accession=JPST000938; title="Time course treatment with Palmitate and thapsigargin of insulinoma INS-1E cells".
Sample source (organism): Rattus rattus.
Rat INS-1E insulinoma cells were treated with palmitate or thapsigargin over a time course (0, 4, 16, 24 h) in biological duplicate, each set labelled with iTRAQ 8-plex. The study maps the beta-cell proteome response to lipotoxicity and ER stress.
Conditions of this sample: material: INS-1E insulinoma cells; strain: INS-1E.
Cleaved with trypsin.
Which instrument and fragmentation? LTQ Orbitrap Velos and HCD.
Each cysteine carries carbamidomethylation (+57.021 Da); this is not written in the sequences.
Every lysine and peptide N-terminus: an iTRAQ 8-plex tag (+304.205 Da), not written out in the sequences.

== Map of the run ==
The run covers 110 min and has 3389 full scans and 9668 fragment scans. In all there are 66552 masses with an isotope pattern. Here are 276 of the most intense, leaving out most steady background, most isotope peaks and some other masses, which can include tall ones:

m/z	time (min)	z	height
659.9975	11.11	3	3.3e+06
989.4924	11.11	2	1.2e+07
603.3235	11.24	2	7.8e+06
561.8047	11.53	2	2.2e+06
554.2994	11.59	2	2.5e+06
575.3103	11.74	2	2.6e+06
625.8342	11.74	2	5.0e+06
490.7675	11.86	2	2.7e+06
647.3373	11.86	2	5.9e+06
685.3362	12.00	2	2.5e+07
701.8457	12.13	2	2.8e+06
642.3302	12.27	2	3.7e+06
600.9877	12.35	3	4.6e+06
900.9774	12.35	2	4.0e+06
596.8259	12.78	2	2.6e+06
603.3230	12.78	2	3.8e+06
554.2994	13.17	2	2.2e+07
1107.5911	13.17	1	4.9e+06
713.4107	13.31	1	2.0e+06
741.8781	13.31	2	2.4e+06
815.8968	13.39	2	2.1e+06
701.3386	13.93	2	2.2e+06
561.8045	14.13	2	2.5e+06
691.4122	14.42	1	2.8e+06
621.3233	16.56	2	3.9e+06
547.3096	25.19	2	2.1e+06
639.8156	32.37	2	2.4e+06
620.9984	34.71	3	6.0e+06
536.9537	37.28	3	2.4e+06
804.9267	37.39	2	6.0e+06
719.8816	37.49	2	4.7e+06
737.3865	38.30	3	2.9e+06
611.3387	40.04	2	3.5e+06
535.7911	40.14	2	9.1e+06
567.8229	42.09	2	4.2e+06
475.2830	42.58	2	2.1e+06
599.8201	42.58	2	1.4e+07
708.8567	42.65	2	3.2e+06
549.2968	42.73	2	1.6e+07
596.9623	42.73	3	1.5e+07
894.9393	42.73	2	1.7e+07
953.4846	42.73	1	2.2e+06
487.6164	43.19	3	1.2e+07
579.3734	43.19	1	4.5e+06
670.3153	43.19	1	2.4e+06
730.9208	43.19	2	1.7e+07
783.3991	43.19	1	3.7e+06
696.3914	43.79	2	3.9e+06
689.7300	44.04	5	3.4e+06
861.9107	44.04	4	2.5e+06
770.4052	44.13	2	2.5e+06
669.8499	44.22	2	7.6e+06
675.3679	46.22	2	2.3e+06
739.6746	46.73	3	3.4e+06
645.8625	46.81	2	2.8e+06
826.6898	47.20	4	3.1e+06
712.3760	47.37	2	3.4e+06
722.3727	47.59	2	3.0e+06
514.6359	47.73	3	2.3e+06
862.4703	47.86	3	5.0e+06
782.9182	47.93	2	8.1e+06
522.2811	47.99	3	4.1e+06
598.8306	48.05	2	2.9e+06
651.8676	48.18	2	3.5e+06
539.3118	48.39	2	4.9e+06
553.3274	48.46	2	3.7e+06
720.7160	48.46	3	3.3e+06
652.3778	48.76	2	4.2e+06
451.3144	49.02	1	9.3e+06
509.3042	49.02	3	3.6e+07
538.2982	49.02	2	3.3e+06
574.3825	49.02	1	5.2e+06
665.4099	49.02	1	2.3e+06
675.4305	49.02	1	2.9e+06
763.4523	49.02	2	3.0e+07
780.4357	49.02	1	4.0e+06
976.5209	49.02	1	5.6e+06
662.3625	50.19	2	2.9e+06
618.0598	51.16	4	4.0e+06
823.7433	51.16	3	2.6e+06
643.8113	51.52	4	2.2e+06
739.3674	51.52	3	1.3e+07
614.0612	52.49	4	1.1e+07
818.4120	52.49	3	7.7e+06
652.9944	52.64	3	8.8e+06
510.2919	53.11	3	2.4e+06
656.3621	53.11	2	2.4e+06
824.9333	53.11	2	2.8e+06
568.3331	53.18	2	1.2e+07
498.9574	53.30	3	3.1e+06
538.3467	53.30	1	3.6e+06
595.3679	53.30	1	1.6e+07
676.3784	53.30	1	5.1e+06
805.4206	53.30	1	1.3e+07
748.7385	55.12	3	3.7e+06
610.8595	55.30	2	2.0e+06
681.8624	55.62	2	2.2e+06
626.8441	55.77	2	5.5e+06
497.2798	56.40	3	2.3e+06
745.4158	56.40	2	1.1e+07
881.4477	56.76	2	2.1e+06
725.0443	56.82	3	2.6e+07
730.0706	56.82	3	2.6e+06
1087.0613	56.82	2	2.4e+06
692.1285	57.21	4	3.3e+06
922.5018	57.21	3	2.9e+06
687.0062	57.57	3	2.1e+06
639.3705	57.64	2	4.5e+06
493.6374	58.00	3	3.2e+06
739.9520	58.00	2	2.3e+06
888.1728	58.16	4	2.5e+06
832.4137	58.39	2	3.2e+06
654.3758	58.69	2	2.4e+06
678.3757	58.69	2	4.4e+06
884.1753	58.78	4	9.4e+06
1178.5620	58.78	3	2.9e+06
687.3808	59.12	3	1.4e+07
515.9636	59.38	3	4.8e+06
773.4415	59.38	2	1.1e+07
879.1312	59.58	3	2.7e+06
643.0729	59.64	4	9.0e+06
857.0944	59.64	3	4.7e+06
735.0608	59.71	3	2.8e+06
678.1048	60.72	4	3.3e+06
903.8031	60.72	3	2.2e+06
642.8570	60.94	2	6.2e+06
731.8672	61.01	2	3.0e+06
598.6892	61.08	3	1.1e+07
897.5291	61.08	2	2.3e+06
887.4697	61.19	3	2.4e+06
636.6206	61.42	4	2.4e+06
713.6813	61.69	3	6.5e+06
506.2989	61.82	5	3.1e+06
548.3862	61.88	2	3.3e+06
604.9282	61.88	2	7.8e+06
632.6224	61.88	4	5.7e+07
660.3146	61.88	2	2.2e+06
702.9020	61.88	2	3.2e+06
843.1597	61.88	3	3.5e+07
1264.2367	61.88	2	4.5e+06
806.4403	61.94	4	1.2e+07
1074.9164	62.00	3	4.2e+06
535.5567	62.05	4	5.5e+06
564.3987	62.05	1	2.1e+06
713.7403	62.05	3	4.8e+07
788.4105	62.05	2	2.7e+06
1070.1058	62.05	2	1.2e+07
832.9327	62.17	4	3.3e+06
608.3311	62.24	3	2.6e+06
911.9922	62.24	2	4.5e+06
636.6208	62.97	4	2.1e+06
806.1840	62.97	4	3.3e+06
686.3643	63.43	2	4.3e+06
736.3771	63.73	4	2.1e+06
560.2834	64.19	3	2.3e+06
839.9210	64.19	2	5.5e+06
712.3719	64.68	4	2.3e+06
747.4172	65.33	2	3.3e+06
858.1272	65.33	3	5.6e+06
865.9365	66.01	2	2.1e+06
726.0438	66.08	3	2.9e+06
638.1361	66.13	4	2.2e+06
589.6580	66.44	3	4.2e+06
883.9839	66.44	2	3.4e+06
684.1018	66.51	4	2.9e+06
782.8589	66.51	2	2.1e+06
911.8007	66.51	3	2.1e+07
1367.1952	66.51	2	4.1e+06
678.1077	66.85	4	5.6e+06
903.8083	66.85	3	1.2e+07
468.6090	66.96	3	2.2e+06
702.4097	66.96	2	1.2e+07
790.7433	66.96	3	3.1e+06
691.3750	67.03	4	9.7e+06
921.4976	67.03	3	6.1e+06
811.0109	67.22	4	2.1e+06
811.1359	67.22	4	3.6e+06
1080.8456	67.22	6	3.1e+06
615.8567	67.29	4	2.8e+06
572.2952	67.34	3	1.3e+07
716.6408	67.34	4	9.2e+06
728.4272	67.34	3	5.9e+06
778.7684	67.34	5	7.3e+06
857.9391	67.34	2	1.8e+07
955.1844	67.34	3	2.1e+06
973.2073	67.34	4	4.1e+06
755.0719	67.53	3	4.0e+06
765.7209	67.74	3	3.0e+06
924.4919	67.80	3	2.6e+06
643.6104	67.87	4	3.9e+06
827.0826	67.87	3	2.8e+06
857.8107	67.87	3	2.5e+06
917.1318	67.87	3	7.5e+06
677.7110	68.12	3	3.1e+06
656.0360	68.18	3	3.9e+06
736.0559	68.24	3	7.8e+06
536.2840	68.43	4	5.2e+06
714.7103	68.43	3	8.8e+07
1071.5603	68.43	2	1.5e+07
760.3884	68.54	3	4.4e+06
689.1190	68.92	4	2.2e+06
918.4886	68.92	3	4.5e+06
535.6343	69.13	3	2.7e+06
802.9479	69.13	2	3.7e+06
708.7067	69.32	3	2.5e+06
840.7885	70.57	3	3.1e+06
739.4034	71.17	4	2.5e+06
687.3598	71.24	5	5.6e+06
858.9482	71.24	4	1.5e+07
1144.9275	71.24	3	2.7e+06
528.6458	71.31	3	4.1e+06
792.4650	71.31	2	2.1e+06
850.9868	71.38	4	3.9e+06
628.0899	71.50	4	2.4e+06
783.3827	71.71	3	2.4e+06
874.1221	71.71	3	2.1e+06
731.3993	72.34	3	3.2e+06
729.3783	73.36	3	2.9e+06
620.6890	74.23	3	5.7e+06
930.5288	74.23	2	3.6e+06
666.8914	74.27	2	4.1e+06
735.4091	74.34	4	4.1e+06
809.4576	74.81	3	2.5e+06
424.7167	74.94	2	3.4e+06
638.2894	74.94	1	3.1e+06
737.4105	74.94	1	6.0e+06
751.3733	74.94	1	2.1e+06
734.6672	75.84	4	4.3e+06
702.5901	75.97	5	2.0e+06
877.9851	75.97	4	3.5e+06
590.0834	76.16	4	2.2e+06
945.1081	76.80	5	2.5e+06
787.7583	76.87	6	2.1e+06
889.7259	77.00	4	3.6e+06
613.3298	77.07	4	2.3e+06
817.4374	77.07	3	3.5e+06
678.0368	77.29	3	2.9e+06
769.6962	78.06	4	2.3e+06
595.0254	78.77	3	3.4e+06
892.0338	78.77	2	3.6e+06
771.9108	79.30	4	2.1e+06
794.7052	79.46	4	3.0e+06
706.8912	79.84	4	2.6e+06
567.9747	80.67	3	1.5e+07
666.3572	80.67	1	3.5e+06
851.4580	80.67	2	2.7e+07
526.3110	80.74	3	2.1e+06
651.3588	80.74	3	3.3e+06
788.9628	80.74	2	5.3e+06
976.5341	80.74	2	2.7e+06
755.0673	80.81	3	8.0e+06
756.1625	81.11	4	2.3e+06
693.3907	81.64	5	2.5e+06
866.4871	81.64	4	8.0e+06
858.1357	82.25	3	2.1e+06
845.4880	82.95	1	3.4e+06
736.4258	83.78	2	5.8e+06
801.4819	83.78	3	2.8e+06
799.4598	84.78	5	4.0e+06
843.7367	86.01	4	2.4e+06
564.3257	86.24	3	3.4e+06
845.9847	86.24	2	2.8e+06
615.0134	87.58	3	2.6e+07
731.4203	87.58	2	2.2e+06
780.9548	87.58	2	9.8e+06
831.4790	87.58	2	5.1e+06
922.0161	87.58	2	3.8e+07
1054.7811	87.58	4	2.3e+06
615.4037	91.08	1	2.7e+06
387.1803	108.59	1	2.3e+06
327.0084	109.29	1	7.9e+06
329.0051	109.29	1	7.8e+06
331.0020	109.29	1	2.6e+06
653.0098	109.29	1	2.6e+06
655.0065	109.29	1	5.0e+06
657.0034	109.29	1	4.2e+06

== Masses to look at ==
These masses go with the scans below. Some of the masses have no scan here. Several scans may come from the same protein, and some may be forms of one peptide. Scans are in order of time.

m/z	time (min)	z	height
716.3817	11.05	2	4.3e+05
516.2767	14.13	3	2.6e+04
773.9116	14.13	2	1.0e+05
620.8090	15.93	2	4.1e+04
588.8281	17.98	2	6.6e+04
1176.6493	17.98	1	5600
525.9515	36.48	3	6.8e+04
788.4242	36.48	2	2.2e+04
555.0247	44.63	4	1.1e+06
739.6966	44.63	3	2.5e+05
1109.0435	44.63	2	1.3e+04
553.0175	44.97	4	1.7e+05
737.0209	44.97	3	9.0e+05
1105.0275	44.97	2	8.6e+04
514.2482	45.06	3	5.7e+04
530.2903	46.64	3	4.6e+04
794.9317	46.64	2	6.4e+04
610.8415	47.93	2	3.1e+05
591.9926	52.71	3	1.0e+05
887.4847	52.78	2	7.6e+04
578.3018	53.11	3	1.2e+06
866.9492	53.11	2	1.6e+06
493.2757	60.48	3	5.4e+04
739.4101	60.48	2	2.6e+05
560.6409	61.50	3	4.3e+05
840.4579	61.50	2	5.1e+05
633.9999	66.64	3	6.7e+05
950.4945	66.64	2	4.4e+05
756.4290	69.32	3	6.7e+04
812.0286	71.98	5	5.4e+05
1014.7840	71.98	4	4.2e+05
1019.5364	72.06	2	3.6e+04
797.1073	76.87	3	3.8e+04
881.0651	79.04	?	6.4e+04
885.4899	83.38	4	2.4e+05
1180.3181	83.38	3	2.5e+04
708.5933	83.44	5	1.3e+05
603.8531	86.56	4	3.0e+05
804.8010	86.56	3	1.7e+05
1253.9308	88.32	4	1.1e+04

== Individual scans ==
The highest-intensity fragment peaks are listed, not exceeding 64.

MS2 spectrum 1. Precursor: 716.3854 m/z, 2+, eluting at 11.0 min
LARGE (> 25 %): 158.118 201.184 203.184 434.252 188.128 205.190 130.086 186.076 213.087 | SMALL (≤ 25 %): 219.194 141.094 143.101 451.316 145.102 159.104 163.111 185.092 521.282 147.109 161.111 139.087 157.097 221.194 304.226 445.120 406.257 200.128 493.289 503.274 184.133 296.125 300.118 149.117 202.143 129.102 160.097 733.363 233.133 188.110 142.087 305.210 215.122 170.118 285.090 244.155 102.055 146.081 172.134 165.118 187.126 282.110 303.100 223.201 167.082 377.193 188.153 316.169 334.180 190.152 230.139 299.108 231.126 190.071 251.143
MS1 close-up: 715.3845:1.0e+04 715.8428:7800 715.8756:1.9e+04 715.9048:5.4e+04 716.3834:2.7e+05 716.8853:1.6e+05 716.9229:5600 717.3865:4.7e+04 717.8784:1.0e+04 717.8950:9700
Plausible peptides: none found

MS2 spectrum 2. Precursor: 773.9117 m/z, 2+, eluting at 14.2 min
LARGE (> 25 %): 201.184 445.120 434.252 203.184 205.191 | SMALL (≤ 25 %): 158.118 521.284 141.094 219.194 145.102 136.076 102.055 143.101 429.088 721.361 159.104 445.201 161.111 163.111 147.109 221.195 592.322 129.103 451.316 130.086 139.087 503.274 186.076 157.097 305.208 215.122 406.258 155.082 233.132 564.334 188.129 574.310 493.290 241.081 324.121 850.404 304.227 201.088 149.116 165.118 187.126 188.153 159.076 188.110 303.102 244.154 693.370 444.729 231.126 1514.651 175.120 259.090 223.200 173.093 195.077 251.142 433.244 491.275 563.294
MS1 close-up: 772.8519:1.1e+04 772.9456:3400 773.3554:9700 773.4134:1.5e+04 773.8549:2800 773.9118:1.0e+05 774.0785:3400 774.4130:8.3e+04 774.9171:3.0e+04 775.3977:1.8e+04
Plausible peptides:
1) ESAEEM[+15.9949]VK (prob. 99%)
Fragment matches: 102.055 is imm E, 305.208 is cleaved tag, 406.258 is a1, 434.252 is b1, 451.316 is y1, 493.290 is a2, 503.274 is b2-H2O, 521.284 is b2, 574.310 is b3-H2O, 592.322 is b3, 693.370 is a4, 721.361 is b4, 850.404 is b5

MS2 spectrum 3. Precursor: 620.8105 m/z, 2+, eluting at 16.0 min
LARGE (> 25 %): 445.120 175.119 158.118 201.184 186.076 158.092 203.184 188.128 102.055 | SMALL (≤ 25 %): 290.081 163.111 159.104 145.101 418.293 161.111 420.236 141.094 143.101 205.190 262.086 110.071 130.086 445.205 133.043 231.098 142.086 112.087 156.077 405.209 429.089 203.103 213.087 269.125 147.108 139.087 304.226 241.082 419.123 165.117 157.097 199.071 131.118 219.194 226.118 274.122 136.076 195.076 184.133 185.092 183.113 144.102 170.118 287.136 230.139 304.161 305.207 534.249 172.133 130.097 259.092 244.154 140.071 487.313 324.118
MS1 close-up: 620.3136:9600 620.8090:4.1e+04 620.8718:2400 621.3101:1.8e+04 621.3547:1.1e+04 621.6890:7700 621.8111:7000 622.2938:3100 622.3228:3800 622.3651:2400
Plausible peptides:
1) LCEETER (prob. 90%)
Fragment matches: 102.055 is imm E, 112.087 is imm R-NH3, 133.043 is imm C(cam), 158.092 is y1-NH3, 175.119 is y1, 287.136 is y2-NH3, 304.161 is y2, 305.207 is cleaved tag, 405.209 is y3, 418.293 is b1, 534.249 is y4

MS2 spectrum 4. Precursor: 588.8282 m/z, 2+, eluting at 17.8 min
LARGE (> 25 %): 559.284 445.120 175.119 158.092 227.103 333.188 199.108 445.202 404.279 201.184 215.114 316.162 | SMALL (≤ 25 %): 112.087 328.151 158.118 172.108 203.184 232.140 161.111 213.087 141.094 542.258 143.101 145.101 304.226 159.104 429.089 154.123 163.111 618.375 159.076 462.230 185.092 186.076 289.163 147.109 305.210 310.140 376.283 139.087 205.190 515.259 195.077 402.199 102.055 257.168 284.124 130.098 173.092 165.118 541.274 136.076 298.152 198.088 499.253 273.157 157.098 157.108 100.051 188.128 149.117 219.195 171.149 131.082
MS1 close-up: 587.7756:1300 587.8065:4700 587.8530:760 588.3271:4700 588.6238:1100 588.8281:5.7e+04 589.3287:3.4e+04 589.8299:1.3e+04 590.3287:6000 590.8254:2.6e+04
Plausible peptides:
1) VVDPETGR (prob. 99%)
Fragment matches: 102.055 is imm E, 112.087 is imm R-NH3, 131.082 is int TG-CO, 157.108 is y1-H2O, 158.092 is y1-NH3, 159.076 is int TG, 175.119 is y1, 185.092 is int DP-CO, 199.108 is int PE-CO, 213.087 is int DP, 215.114 is y2-NH3, 227.103 is int PE, 232.140 is y2, 305.210 is cleaved tag, 310.140 is int PET-H2O, 316.162 is y3-NH3, 328.151 is int PET, 333.188 is y3, 376.283 is a1, 404.279 is b1, 445.202 is y4-NH3, 462.230 is y4, 541.274 is y5-H2O, 542.258 is y5-NH3, 559.284 is y5, 618.375 is b3

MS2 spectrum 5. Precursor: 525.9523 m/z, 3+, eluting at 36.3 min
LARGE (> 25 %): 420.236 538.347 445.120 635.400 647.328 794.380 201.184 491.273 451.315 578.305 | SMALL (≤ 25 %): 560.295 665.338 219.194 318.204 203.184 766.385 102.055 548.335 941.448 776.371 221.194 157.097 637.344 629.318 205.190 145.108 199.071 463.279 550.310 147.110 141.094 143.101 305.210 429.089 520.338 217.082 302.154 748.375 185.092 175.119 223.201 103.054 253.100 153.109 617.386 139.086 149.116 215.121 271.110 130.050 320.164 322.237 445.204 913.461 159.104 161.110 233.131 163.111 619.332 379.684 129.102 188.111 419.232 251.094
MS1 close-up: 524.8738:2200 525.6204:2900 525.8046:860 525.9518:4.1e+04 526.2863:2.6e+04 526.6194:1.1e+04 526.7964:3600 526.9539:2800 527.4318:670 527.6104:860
Plausible peptides:
1) DASSEFPSK (prob. 99%)
Fragment matches: 102.055 is imm E, 157.097 is int PS-CO, 185.092 is int PS, 199.071 is int SE-H2O, 217.082 is int SE, 305.210 is cleaved tag, 318.204 is y3++, 420.236 is b1, 451.315 is y1, 463.279 is a2, 491.273 is b2, 520.338 is y2-H2O, 538.347 is y2, 550.310 is a3, 560.295 is b3-H2O, 578.305 is b3, 617.386 is y3-H2O, 635.400 is y3, 637.344 is a4, 647.328 is b4-H2O, 665.338 is b4, 766.385 is a5, 776.371 is b5-H2O, 794.380 is b5, 913.461 is a6, 941.448 is b6

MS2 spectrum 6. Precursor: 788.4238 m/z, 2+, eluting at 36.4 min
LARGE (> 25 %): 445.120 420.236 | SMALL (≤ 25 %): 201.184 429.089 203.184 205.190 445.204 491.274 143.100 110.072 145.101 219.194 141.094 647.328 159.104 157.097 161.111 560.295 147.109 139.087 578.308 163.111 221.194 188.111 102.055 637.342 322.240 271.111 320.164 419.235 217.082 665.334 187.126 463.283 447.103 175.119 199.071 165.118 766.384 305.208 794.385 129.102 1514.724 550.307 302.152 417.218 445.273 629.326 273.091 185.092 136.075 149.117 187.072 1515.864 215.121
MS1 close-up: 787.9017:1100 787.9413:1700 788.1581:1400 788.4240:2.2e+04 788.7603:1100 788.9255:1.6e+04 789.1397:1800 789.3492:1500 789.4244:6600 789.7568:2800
Same neutral mass as scan 5, in a different charge state and at about the same time. The peaks in common include scan 5's b1, b2, b3, b4 and b5.
Plausible peptides:
1) DASSEFPSK (prob. 99%)
Fragment matches: 102.055 is imm E, 305.208 is cleaved tag, 420.236 is b1, 463.283 is a2, 491.274 is b2, 550.307 is a3, 560.295 is b3-H2O, 578.308 is b3, 637.342 is a4, 647.328 is b4-H2O, 665.334 is b4, 766.384 is a5, 794.385 is b5

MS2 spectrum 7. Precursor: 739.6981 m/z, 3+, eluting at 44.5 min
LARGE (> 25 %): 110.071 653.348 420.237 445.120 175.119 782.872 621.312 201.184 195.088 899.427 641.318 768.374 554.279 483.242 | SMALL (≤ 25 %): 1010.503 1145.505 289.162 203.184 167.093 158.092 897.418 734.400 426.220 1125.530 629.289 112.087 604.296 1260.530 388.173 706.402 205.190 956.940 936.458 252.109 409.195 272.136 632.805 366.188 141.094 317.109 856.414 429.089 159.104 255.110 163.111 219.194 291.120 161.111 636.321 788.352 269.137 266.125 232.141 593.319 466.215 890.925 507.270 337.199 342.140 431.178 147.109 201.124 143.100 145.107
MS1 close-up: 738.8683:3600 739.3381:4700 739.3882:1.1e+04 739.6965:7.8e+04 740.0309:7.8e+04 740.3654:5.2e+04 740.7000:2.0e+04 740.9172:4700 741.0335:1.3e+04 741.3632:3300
Plausible peptides:
1) DSGGISDRDLEDVAGHGGR (prob. 99%)
Fragment matches: 110.071 is imm H, 112.087 is imm R-NH3, 158.092 is y1-NH3, 167.093 is int GH-CO, 175.119 is y1, 195.088 is int GH, 201.124 is int IS, 232.141 is y2, 252.109 is int GHG, 266.125 is int AGH, 272.136 is y3-NH3, 289.162 is y3, 409.195 is y4-NH3, 420.237 is b1, 426.220 is y4, 466.215 is y5-NH3, 483.242 is y5, 507.270 is b2, 554.279 is y6, 593.319 is a4, 604.296 is b9++, 621.312 is b4, 632.805 is y12-NH3++, 636.321 is y7-NH3, 641.318 is y12++, 653.348 is y7, 706.402 is a5, 734.400 is b5, 768.374 is y8, 782.872 is b12++, 897.418 is y9, 899.427 is y18++, 936.458 is b7, 1010.503 is y10, 1125.530 is y11

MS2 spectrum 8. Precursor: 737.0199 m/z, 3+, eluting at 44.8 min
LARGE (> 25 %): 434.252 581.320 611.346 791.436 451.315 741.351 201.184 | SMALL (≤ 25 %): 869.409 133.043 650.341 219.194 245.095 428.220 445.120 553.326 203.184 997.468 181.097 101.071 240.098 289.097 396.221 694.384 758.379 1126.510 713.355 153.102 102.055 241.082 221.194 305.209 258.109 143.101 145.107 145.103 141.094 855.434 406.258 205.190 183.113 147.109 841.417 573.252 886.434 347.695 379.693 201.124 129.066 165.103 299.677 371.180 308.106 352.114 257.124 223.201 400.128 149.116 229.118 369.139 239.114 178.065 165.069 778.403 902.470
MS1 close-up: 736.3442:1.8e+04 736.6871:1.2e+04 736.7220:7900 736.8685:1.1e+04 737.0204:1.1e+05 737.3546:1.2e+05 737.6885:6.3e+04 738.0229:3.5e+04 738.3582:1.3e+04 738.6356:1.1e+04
Plausible peptides:
1) EFCQQEVEPM[+15.9949]CK (prob. 99%)
Fragment matches: 101.071 is imm Q, 102.055 is imm E, 133.043 is imm C(cam), 201.124 is int EV-CO, 229.118 is int EV, 240.098 is int QE-H2O, 245.095 is int PM[+15.9949], 257.124 is int QQ, 258.109 is int QE, 289.097 is int CQ, 305.209 is cleaved tag, 308.106 is int FC, 347.695 is y3-CH4SO++, 371.180 is y3-NH3++, 379.693 is y3++, 396.221 is y4-CH4SO++, 406.258 is a1, 428.220 is y4++, 434.252 is b1, 451.315 is y1, 553.326 is a2, 581.320 is b2, 611.346 is y2, 694.384 is y3-CH4SO, 713.355 is a3, 741.351 is b3, 758.379 is y3, 791.436 is y4-CH4SO, 841.417 is a4, 855.434 is y4, 869.409 is b4, 997.468 is b5, 1126.510 is b6

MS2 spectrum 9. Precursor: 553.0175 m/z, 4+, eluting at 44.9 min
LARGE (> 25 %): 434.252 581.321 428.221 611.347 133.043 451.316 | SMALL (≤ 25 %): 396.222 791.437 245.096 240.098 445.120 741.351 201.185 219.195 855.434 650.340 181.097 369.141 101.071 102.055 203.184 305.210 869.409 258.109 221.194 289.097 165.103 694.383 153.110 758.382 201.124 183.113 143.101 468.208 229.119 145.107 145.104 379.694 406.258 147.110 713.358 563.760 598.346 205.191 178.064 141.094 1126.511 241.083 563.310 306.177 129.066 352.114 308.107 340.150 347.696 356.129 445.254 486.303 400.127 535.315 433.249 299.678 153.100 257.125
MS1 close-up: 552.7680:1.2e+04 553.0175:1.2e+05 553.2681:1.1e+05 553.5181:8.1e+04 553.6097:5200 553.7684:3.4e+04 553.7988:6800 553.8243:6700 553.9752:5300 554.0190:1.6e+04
Same neutral mass as scan 8, in a different charge state and at about the same time. The peaks in common include scan 8's b4, b6, y1, y2, y3, y3++, y4 and y4++.
Plausible peptides:
1) EFCQQEVEPM[+15.9949]CK (prob. 99%)
Fragment matches: 101.071 is imm Q, 102.055 is imm E, 133.043 is imm C(cam), 201.124 is int EV-CO, 229.119 is int EV, 240.098 is int QE-H2O, 245.096 is int PM[+15.9949], 257.125 is int QQ, 258.109 is int QE, 289.097 is int CQ, 305.210 is cleaved tag, 306.177 is y2++, 308.107 is int FC, 347.696 is y3-CH4SO++, 379.694 is y3++, 396.222 is y4-CH4SO++, 406.258 is a1, 428.221 is y4++, 434.252 is b1, 451.316 is y1, 563.310 is b2-H2O, 581.321 is b2, 611.347 is y2, 694.383 is y3-CH4SO, 713.358 is a3, 741.351 is b3, 758.382 is y3, 791.437 is y4-CH4SO, 855.434 is y4, 869.409 is b4, 1126.511 is b6

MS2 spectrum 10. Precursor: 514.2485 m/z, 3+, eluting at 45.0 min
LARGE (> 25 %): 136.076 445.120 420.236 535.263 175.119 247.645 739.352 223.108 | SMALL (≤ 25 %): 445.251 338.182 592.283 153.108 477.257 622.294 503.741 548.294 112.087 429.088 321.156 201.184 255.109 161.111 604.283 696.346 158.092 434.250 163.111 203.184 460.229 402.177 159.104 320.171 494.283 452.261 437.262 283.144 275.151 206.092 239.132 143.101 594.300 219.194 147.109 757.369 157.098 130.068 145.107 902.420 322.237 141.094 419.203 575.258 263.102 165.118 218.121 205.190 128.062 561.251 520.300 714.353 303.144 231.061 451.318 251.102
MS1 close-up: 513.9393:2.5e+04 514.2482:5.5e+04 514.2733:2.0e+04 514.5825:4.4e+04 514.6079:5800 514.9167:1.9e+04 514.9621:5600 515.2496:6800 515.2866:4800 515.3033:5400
Plausible peptides:
1) DDSYFDRYR (prob. 99%)
Fragment matches: 112.087 is imm R-NH3, 136.076 is imm Y, 158.092 is y1-NH3, 175.119 is y1, 223.108 is int SY-CO, 239.132 is y3-NH3++, 247.645 is y3++, 251.102 is int SY, 263.102 is int FD, 320.171 is y2-H2O, 321.156 is y2-NH3, 338.182 is y2, 419.203 is int FDR, 420.236 is b1, 460.229 is y6++, 477.257 is y3-NH3, 494.283 is y3, 503.741 is y7++, 535.263 is b2, 561.251 is y8++, 592.283 is y4-NH3, 594.300 is a3, 604.283 is b3-H2O, 622.294 is b3, 739.352 is y5-NH3, 902.420 is y6-NH3

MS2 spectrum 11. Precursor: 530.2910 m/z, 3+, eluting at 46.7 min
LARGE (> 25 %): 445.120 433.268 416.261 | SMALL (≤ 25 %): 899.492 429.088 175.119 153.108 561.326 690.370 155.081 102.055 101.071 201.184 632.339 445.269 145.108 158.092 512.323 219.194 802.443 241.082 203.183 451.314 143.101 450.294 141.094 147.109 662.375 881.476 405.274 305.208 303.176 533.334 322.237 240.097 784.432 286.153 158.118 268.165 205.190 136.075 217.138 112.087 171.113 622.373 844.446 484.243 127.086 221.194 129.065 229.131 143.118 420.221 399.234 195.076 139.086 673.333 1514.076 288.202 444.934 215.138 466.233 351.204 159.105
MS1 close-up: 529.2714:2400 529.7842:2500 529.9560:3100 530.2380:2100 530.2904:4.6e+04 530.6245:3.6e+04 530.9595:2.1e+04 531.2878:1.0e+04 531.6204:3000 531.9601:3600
Plausible peptides:
1) QQEPGLTDLGAR (prob. 99%)
Fragment matches: 101.071 is imm Q, 102.055 is imm E, 112.087 is imm R-NH3, 158.092 is y1-NH3, 175.119 is y1, 229.131 is y2-NH3, 268.165 is int PGL, 286.153 is y3-NH3, 303.176 is y3, 305.208 is cleaved tag, 399.234 is y4-NH3, 405.274 is a1, 416.261 is y4, 433.268 is b1, 484.243 is int PGLTD, 533.334 is a2, 561.326 is b2, 632.339 is y6, 662.375 is a3, 690.370 is b3, 784.432 is y8-H2O, 802.443 is y8, 844.446 is b5, 881.476 is y9-H2O, 899.492 is y9

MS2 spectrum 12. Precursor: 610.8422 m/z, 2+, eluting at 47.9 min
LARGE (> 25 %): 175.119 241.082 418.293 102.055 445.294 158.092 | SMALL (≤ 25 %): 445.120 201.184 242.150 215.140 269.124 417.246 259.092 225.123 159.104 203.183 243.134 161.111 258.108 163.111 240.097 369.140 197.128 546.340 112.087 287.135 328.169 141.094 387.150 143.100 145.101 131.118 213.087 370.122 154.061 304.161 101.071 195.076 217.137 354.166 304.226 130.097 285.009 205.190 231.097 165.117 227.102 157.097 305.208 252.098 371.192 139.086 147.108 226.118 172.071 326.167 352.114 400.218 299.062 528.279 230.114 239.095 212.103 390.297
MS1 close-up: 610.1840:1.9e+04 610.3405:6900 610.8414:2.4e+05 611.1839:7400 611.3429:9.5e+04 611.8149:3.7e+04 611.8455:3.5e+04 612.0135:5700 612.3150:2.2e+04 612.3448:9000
Plausible peptides:
1) LQEELER (prob. 90%)
Fragment matches: 101.071 is imm Q, 102.055 is imm E, 112.087 is imm R-NH3, 158.092 is y1-NH3, 175.119 is y1, 287.135 is y2-NH3, 304.161 is y2, 305.208 is cleaved tag, 369.140 is int QEE-H2O, 387.150 is int QEE, 390.297 is a1, 400.218 is y3-NH3, 417.246 is y3, 418.293 is b1, 528.279 is y4-H2O

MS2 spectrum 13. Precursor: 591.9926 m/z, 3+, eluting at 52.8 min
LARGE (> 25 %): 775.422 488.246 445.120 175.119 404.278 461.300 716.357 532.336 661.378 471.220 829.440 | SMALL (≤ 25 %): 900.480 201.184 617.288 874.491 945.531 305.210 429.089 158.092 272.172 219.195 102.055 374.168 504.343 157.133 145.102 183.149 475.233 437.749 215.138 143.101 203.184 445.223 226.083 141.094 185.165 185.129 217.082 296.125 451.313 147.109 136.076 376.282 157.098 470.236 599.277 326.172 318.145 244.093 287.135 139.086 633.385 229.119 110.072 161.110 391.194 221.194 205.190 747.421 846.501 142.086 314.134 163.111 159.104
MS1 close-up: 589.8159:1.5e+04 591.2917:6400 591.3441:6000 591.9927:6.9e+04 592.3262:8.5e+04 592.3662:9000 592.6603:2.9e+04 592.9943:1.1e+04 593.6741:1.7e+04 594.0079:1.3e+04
Plausible peptides:
1) VGAENVAIVEPSER (prob. 99%)
Fragment matches: 102.055 is imm E, 157.133 is int AI-CO, 158.092 is y1-NH3, 175.119 is y1, 185.129 is int AI, 217.082 is int SE, 226.083 is int EN-H2O, 229.119 is int VE, 244.093 is int EN, 287.135 is y2-NH3, 296.125 is int EPS-H2O, 305.210 is cleaved tag, 314.134 is int EPS, 326.172 is int VEP, 374.168 is y3-NH3, 376.282 is a1, 391.194 is y3, 404.278 is b1, 461.300 is b2, 470.236 is y4-H2O, 471.220 is y4-NH3, 488.246 is y4, 504.343 is a3, 532.336 is b3, 599.277 is y5-H2O, 617.288 is y5, 633.385 is a4, 661.378 is b4, 716.357 is y6, 747.421 is a5, 775.422 is b5, 829.440 is y7, 846.501 is a6, 874.491 is b6, 900.480 is y8, 945.531 is b7

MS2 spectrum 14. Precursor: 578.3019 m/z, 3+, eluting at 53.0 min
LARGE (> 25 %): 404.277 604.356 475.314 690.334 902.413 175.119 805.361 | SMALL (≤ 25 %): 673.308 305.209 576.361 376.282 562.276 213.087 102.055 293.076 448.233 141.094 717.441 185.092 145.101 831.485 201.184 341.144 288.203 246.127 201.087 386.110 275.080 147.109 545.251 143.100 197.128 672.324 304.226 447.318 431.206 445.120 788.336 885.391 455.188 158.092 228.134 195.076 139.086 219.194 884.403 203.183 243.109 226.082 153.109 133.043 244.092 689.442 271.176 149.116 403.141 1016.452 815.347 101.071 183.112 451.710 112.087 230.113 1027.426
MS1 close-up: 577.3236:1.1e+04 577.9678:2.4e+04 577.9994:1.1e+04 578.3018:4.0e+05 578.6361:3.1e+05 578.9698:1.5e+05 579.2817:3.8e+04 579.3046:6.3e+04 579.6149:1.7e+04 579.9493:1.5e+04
Plausible peptides:
1) VAELNPDQNCIR (prob. 99%)
Fragment matches: 101.071 is imm Q, 102.055 is imm E, 112.087 is imm R-NH3, 133.043 is imm C(cam), 158.092 is y1-NH3, 175.119 is y1, 185.092 is int PD-CO, 201.087 is int AE, 213.087 is int PD, 228.134 is int LN, 243.109 is int QN, 244.092 is int DQ, 271.176 is y2-NH3, 275.080 is int NC, 288.203 is y2, 305.209 is cleaved tag, 341.144 is int PDQ, 376.282 is a1, 403.141 is int QNC, 404.277 is b1, 431.206 is y3-NH3, 447.318 is a2, 448.233 is y3, 451.710 is y7++, 455.188 is int NPDQ, 475.314 is b2, 545.251 is y4-NH3, 562.276 is y4, 576.361 is a3, 604.356 is b3, 673.308 is y5-NH3, 689.442 is a4, 690.334 is y5, 717.441 is b4, 788.336 is y6-NH3, 805.361 is y6, 831.485 is b5, 884.403 is y7-H2O, 885.391 is y7-NH3, 902.413 is y7, 1016.452 is y8

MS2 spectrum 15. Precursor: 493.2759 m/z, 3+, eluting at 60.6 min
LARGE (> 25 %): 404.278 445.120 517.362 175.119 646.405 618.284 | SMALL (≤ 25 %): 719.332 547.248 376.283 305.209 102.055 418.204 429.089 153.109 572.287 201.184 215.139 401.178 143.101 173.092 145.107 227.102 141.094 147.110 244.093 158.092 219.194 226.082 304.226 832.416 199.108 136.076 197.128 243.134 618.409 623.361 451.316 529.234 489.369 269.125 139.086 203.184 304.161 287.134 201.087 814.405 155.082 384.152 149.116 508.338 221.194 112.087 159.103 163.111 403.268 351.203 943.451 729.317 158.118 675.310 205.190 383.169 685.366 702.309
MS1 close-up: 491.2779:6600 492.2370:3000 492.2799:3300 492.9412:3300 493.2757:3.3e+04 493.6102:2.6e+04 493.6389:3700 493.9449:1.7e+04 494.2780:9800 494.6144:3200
Plausible peptides:
1) VLELTAENER (prob. 99%)
Fragment matches: 102.055 is imm E, 112.087 is imm R-NH3, 155.082 is int TA-H2O, 158.092 is y1-NH3, 173.092 is int TA, 175.119 is y1, 197.128 is int LT-H2O, 201.087 is int AE, 215.139 is int LT, 226.082 is int EN-H2O, 243.134 is int LE, 244.093 is int EN, 287.134 is y2-NH3, 304.161 is y2, 305.209 is cleaved tag, 376.283 is a1, 401.178 is y3-NH3, 404.278 is b1, 418.204 is y3, 489.369 is a2, 517.362 is b2, 529.234 is y4-H2O, 547.248 is y4, 618.284 is y5, 618.409 is a3, 646.405 is b3, 702.309 is y6-NH3, 719.332 is y6, 814.405 is y7-H2O, 832.416 is y7, 943.451 is y8-H2O

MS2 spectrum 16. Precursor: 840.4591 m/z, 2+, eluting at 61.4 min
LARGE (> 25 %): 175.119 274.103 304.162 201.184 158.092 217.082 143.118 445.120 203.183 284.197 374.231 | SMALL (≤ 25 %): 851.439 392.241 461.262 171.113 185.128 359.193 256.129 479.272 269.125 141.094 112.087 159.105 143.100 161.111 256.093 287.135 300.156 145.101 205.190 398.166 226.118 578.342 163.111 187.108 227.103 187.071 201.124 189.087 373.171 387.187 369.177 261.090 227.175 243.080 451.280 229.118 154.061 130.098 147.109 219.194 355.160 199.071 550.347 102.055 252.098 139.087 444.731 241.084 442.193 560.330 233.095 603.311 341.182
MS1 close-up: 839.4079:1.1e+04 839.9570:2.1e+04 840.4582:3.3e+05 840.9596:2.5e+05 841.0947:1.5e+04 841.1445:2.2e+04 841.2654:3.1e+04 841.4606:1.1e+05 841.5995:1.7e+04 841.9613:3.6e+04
Plausible peptides:
1) SSVSEGILAVEER (prob. 99%)
Fragment matches: 102.055 is imm E, 112.087 is imm R-NH3, 158.092 is y1-NH3, 175.119 is y1, 256.093 is int SEG-H2O, 274.103 is int SEG, 284.197 is int GIL, 287.135 is y2-NH3, 300.156 is int EGI, 304.162 is y2, 373.171 is int VSEG, 387.187 is int SEGI, 392.241 is b1, 451.280 is a2, 461.262 is b2-H2O, 479.272 is b2, 550.347 is a3, 560.330 is b3-H2O, 578.342 is b3, 603.311 is y5, 851.439 is b6

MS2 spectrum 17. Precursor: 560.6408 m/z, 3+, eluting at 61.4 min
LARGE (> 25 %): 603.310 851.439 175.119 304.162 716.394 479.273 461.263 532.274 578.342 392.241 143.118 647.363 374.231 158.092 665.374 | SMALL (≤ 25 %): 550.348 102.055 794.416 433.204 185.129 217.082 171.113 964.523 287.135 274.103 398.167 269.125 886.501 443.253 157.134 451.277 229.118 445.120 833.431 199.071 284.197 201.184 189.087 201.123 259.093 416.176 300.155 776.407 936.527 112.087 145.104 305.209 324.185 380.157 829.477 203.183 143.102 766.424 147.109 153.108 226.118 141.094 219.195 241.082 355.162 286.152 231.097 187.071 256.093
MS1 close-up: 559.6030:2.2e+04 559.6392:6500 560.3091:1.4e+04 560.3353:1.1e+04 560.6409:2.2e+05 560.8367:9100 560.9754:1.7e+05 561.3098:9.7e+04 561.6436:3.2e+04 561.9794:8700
Same neutral mass as scan 16, in a different charge state and at about the same time. The peaks in common include that scan's b1, b2, b3, b6, y1, y2 and y5.
Plausible peptides:
1) SSVSEGILAVEER (prob. 99%)
Fragment matches: 102.055 is imm E, 112.087 is imm R-NH3, 143.118 is int GI-CO, 157.134 is int LA-CO, 158.092 is y1-NH3, 171.113 is int GI, 175.119 is y1, 185.129 is int LA, 187.071 is int EG, 189.087 is int SE-CO, 199.071 is int SE-H2O, 201.123 is int VE-CO, 217.082 is int SE, 229.118 is int VE, 231.097 is int EE-CO, 241.082 is int EE-H2O, 256.093 is int SEG-H2O, 259.093 is int EE, 274.103 is int SEG, 284.197 is int GIL, 286.152 is y2-H2O, 287.135 is y2-NH3, 300.155 is int EGI, 304.162 is y2, 305.209 is cleaved tag, 392.241 is b1, 416.176 is y3-NH3, 433.204 is y3, 451.277 is a2, 461.263 is b2-H2O, 479.273 is b2, 532.274 is y4, 550.348 is a3, 578.342 is b3, 603.310 is y5, 647.363 is b4-H2O, 665.374 is b4, 716.394 is y6, 766.424 is a5, 776.407 is b5-H2O, 794.416 is b5, 829.477 is y7, 833.431 is b6-H2O, 851.439 is b6, 886.501 is y8, 936.527 is a7, 964.523 is b7

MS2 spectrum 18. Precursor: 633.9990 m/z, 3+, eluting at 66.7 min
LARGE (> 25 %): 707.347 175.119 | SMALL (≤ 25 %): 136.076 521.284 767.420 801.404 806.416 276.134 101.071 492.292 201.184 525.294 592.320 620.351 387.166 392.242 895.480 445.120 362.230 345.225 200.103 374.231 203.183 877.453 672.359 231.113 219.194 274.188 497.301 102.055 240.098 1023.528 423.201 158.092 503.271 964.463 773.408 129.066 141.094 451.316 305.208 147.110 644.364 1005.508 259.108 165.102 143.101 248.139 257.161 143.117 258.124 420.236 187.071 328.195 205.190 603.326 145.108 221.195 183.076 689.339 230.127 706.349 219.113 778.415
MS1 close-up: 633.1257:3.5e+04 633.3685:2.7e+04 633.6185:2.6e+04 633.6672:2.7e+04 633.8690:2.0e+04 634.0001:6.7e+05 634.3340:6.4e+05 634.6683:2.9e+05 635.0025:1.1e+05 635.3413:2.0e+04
Plausible peptides:
1) SEADVAQQFQFAVR (prob. 99%)
Fragment matches: 101.071 is imm Q, 102.055 is imm E, 158.092 is y1-NH3, 175.119 is y1, 187.071 is int AD, 200.103 is int AQ, 219.113 is int FA, 248.139 is int QF-CO, 257.161 is y2-NH3, 274.188 is y2, 276.134 is int QF, 305.208 is cleaved tag, 328.195 is y3-NH3, 345.225 is y3, 392.242 is b1, 423.201 is int FQF, 492.292 is y4, 503.271 is b2-H2O, 521.284 is b2, 592.320 is b3, 603.326 is y5-NH3, 620.351 is y5, 689.339 is b4-H2O, 707.347 is b4, 767.420 is y6, 778.415 is a5, 806.416 is b5, 877.453 is b6, 895.480 is y7, 1005.508 is b7, 1023.528 is y8

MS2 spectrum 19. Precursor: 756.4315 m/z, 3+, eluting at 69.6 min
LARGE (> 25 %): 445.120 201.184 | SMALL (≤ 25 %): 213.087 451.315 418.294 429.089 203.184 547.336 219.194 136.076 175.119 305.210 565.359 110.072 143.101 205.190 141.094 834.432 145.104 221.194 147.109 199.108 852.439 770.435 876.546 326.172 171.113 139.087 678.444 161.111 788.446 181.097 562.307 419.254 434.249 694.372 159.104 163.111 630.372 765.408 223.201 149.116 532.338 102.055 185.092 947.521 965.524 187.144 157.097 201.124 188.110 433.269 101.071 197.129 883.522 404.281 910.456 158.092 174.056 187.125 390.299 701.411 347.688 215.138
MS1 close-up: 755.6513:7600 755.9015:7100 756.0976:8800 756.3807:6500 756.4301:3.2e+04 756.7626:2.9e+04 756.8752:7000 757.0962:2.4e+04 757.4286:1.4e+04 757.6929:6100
Plausible peptides:
1) LEM[+15.9949]ASLPDLTPTINK (prob. 99%)
Fragment matches: 102.055 is imm E, 305.210 is cleaved tag, 390.299 is a1, 418.294 is b1, 451.315 is y1, 547.336 is b2, 565.359 is y2, 630.372 is b3-CH4SO, 678.444 is y3, 694.372 is b3, 701.411 is b4-CH4SO, 765.408 is b4, 788.446 is b5-CH4SO, 834.432 is b5-H2O, 852.439 is b5, 876.546 is y5, 947.521 is b6-H2O, 965.524 is b6

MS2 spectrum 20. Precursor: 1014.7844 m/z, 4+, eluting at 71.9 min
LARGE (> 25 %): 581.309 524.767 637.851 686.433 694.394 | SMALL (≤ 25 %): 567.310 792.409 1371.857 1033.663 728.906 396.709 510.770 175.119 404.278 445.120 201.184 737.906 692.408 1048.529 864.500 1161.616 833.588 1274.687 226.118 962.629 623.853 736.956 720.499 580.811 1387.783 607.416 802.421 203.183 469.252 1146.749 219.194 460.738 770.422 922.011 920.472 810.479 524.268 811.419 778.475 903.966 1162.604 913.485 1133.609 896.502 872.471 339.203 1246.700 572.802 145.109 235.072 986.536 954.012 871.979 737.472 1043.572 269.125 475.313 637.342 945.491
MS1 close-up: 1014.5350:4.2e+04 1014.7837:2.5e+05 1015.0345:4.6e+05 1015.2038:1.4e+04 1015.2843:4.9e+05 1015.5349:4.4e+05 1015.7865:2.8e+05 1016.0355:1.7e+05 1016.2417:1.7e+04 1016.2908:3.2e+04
Plausible peptides:
1) SREDQQLLLSM[+15.9949]ANTLEDGDM[+15.9949]TPQLAEIIKR (prob. 99%)
Fragment matches: 175.119 is y1, 226.118 is int PQ, 235.072 is int SM[+15.9949], 339.203 is int PQL, 396.709 is b4++, 460.738 is b5++, 524.767 is b6++, 572.802 is b7-NH3++, 581.309 is b7++, 607.416 is y2, 637.851 is b8++, 686.433 is y9++, 694.394 is b9++, 720.499 is y3, 728.906 is b10-H2O++, 736.956 is y10++, 737.906 is b10++, 778.475 is y11-CH4SO++, 792.409 is b4, 802.421 is b11-H2O++, 810.479 is y11++, 811.419 is b11++, 833.588 is y4, 864.500 is y13-CH4SO++, 896.502 is y13++, 903.966 is b13++, 920.472 is b5, 922.011 is y14-CH4SO++, 945.491 is b14-H2O++, 954.012 is y14++, 962.629 is y5, 1033.663 is y6, 1048.529 is b6, 1133.609 is a7, 1146.749 is y7, 1161.616 is b7, 1162.604 is b7 13C, 1246.700 is a8, 1274.687 is b8, 1371.857 is y9, 1387.783 is b9

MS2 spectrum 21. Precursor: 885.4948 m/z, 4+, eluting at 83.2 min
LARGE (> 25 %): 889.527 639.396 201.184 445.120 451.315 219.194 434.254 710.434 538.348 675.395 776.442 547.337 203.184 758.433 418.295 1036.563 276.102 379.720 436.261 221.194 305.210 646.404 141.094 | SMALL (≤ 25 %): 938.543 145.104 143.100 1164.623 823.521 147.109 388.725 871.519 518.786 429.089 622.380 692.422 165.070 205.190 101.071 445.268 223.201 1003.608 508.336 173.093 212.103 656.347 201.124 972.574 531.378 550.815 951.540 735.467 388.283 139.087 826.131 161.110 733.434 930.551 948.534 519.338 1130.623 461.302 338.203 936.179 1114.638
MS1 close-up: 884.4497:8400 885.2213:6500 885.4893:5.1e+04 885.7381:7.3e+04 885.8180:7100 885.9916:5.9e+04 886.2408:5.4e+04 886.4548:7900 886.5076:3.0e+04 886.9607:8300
Plausible peptides:
1) EIQTLM[+15.9949]QFGDTEIKATAVDIATSK (prob. 90%)
Fragment matches: 101.071 is imm Q, 173.093 is int AT, 276.102 is int M[+15.9949]Q, 305.210 is cleaved tag, 434.254 is b1, 451.315 is y1, 519.338 is a2, 538.348 is y2, 547.337 is b2, 639.396 is y3, 675.395 is b3, 692.422 is y4-H2O, 710.434 is y4, 758.433 is b4-H2O, 776.442 is b4, 823.521 is y5, 871.519 is b5-H2O, 889.527 is b5, 938.543 is y6, 972.574 is b6-CH4SO, 1036.563 is b6, 1114.638 is y16++, 1164.623 is b7

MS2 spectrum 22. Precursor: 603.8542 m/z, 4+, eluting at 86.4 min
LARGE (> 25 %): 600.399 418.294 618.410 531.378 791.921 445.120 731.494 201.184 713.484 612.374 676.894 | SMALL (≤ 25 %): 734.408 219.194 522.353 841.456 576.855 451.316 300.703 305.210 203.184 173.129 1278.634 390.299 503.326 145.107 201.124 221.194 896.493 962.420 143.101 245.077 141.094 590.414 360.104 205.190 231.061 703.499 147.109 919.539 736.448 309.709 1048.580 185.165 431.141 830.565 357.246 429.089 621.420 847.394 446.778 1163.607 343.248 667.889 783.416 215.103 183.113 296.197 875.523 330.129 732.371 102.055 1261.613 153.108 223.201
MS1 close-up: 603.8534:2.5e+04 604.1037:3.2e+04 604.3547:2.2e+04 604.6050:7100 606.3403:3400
Plausible peptides:
1) LLSLVDDEAFIRDVAK (prob. 99%)
Fragment matches: 102.055 is imm E, 173.129 is int LS-CO, 183.113 is int LS-H2O, 201.124 is int LS, 215.103 is int VD, 231.061 is int DD, 245.077 is int DE, 305.210 is cleaved tag, 330.129 is int VDD, 360.104 is int DDE, 390.299 is a1, 418.294 is b1, 431.141 is int DDEA, 446.778 is y5++, 451.316 is y1, 503.326 is y6++, 522.353 is y2, 531.378 is b2, 576.855 is y7++, 590.414 is a3, 600.399 is b3-H2O, 612.374 is y8++, 618.410 is b3, 621.420 is y3, 667.889 is y9-H2O++, 676.894 is y9++, 703.499 is a4, 713.484 is b4-H2O, 731.494 is b4, 734.408 is y10++, 736.448 is y4, 783.416 is y11-NH3++, 791.921 is y11++, 830.565 is b5, 841.456 is y12++, 875.523 is y5-NH3, 896.493 is b13++

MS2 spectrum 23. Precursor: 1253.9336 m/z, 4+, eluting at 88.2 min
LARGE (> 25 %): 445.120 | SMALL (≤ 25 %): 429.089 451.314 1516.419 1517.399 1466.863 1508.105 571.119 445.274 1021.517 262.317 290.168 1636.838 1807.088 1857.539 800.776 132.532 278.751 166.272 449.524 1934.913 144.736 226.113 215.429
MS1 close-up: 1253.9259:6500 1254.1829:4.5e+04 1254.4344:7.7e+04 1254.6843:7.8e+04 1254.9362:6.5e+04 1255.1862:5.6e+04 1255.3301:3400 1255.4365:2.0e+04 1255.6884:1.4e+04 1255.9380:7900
Plausible peptides: no confident match

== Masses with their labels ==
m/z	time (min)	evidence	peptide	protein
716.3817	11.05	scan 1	unlabelled	-
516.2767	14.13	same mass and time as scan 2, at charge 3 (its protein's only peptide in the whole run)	ESAEEM[+15.9949]VK	Esf1 (rests on one peptide)
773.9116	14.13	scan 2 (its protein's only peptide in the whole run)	ESAEEM[+15.9949]VK	Esf1 (rests on one peptide)
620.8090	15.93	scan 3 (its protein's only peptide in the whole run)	LCEETER	Dnm3 (rests on one peptide)
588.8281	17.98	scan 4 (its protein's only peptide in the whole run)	VVDPETGR	Arl6ip4 (rests on one peptide)
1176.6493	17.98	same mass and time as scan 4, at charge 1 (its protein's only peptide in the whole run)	VVDPETGR	Arl6ip4 (rests on one peptide)
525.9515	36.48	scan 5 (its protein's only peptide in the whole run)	DASSEFPSK	Smc5 (rests on one peptide)
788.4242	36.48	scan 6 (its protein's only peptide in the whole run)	DASSEFPSK	Smc5 (rests on one peptide)
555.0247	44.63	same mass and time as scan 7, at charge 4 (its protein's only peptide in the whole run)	DSGGISDRDLEDVAGHGGR	Cd99 (rests on one peptide)
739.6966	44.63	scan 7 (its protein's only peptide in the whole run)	DSGGISDRDLEDVAGHGGR	Cd99 (rests on one peptide)
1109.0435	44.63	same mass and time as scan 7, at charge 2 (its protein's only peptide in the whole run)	DSGGISDRDLEDVAGHGGR	Cd99 (rests on one peptide)
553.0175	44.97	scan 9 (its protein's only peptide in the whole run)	EFCQQEVEPM[+15.9949]CK	Otub1 (rests on one peptide)
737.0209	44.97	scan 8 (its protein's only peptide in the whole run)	EFCQQEVEPM[+15.9949]CK	Otub1 (rests on one peptide)
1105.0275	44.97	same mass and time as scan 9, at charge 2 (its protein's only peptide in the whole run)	EFCQQEVEPM[+15.9949]CK	Otub1 (rests on one peptide)
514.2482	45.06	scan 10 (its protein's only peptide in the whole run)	DDSYFDRYR	Ncoa5 (rests on one peptide)
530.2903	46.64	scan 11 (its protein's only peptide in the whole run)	QQEPGLTDLGAR	Nckap5l (rests on one peptide)
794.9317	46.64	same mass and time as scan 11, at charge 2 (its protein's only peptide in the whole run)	QQEPGLTDLGAR	Nckap5l (rests on one peptide)
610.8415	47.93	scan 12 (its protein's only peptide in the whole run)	LQEELER	Similar to thyroid hormone receptor interactor 11 (A6JEJ2) (rests on one peptide)
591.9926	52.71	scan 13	VGAENVAIVEPSER	Sqor
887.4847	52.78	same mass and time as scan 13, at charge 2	VGAENVAIVEPSER	Sqor
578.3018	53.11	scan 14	VAELNPDQNCIR	Sqor
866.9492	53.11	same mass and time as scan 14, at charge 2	VAELNPDQNCIR	Sqor
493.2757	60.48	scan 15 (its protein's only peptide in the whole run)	VLELTAENER	Cebpb (rests on one peptide)
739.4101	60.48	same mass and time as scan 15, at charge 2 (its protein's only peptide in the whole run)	VLELTAENER	Cebpb (rests on one peptide)
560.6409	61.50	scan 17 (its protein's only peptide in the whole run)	SSVSEGILAVEER	Cog2 (rests on one peptide)
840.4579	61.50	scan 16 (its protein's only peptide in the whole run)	SSVSEGILAVEER	Cog2 (rests on one peptide)
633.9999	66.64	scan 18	SEADVAQQFQFAVR	Tubgcp3
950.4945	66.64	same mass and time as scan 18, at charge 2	SEADVAQQFQFAVR	Tubgcp3
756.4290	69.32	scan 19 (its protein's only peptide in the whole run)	LEM[+15.9949]ASLPDLTPTINK	Lamb3 (rests on one peptide)
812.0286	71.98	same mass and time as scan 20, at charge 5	SREDQQLLLSM[+15.9949]ANTLEDGDM[+15.9949]TPQLAEIIKR	Gnat3
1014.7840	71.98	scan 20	SREDQQLLLSM[+15.9949]ANTLEDGDM[+15.9949]TPQLAEIIKR	Gnat3
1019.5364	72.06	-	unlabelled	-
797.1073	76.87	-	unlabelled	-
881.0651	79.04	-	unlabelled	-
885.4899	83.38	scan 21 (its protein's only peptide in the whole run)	EIQTLM[+15.9949]QFGDTEIKATAVDIATSK	Hspa12a (rests on one peptide)
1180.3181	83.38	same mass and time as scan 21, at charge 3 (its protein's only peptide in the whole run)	EIQTLM[+15.9949]QFGDTEIKATAVDIATSK	Hspa12a (rests on one peptide)
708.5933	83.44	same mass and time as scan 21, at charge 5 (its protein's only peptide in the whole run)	EIQTLM[+15.9949]QFGDTEIKATAVDIATSK	Hspa12a (rests on one peptide)
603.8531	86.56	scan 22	LLSLVDDEAFIRDVAK	Pygb
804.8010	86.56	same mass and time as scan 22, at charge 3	LLSLVDDEAFIRDVAK	Pygb
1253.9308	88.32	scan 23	unlabelled	-

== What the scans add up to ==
- Scans 13 and 14: 2 peptides of Sulfide:quinone oxidoreductase, mitochondrial (Sqor, A0A9K3Y7D1, Rattus norvegicus). These scans cover residues 66-79 and 118-129 of its 450 residues.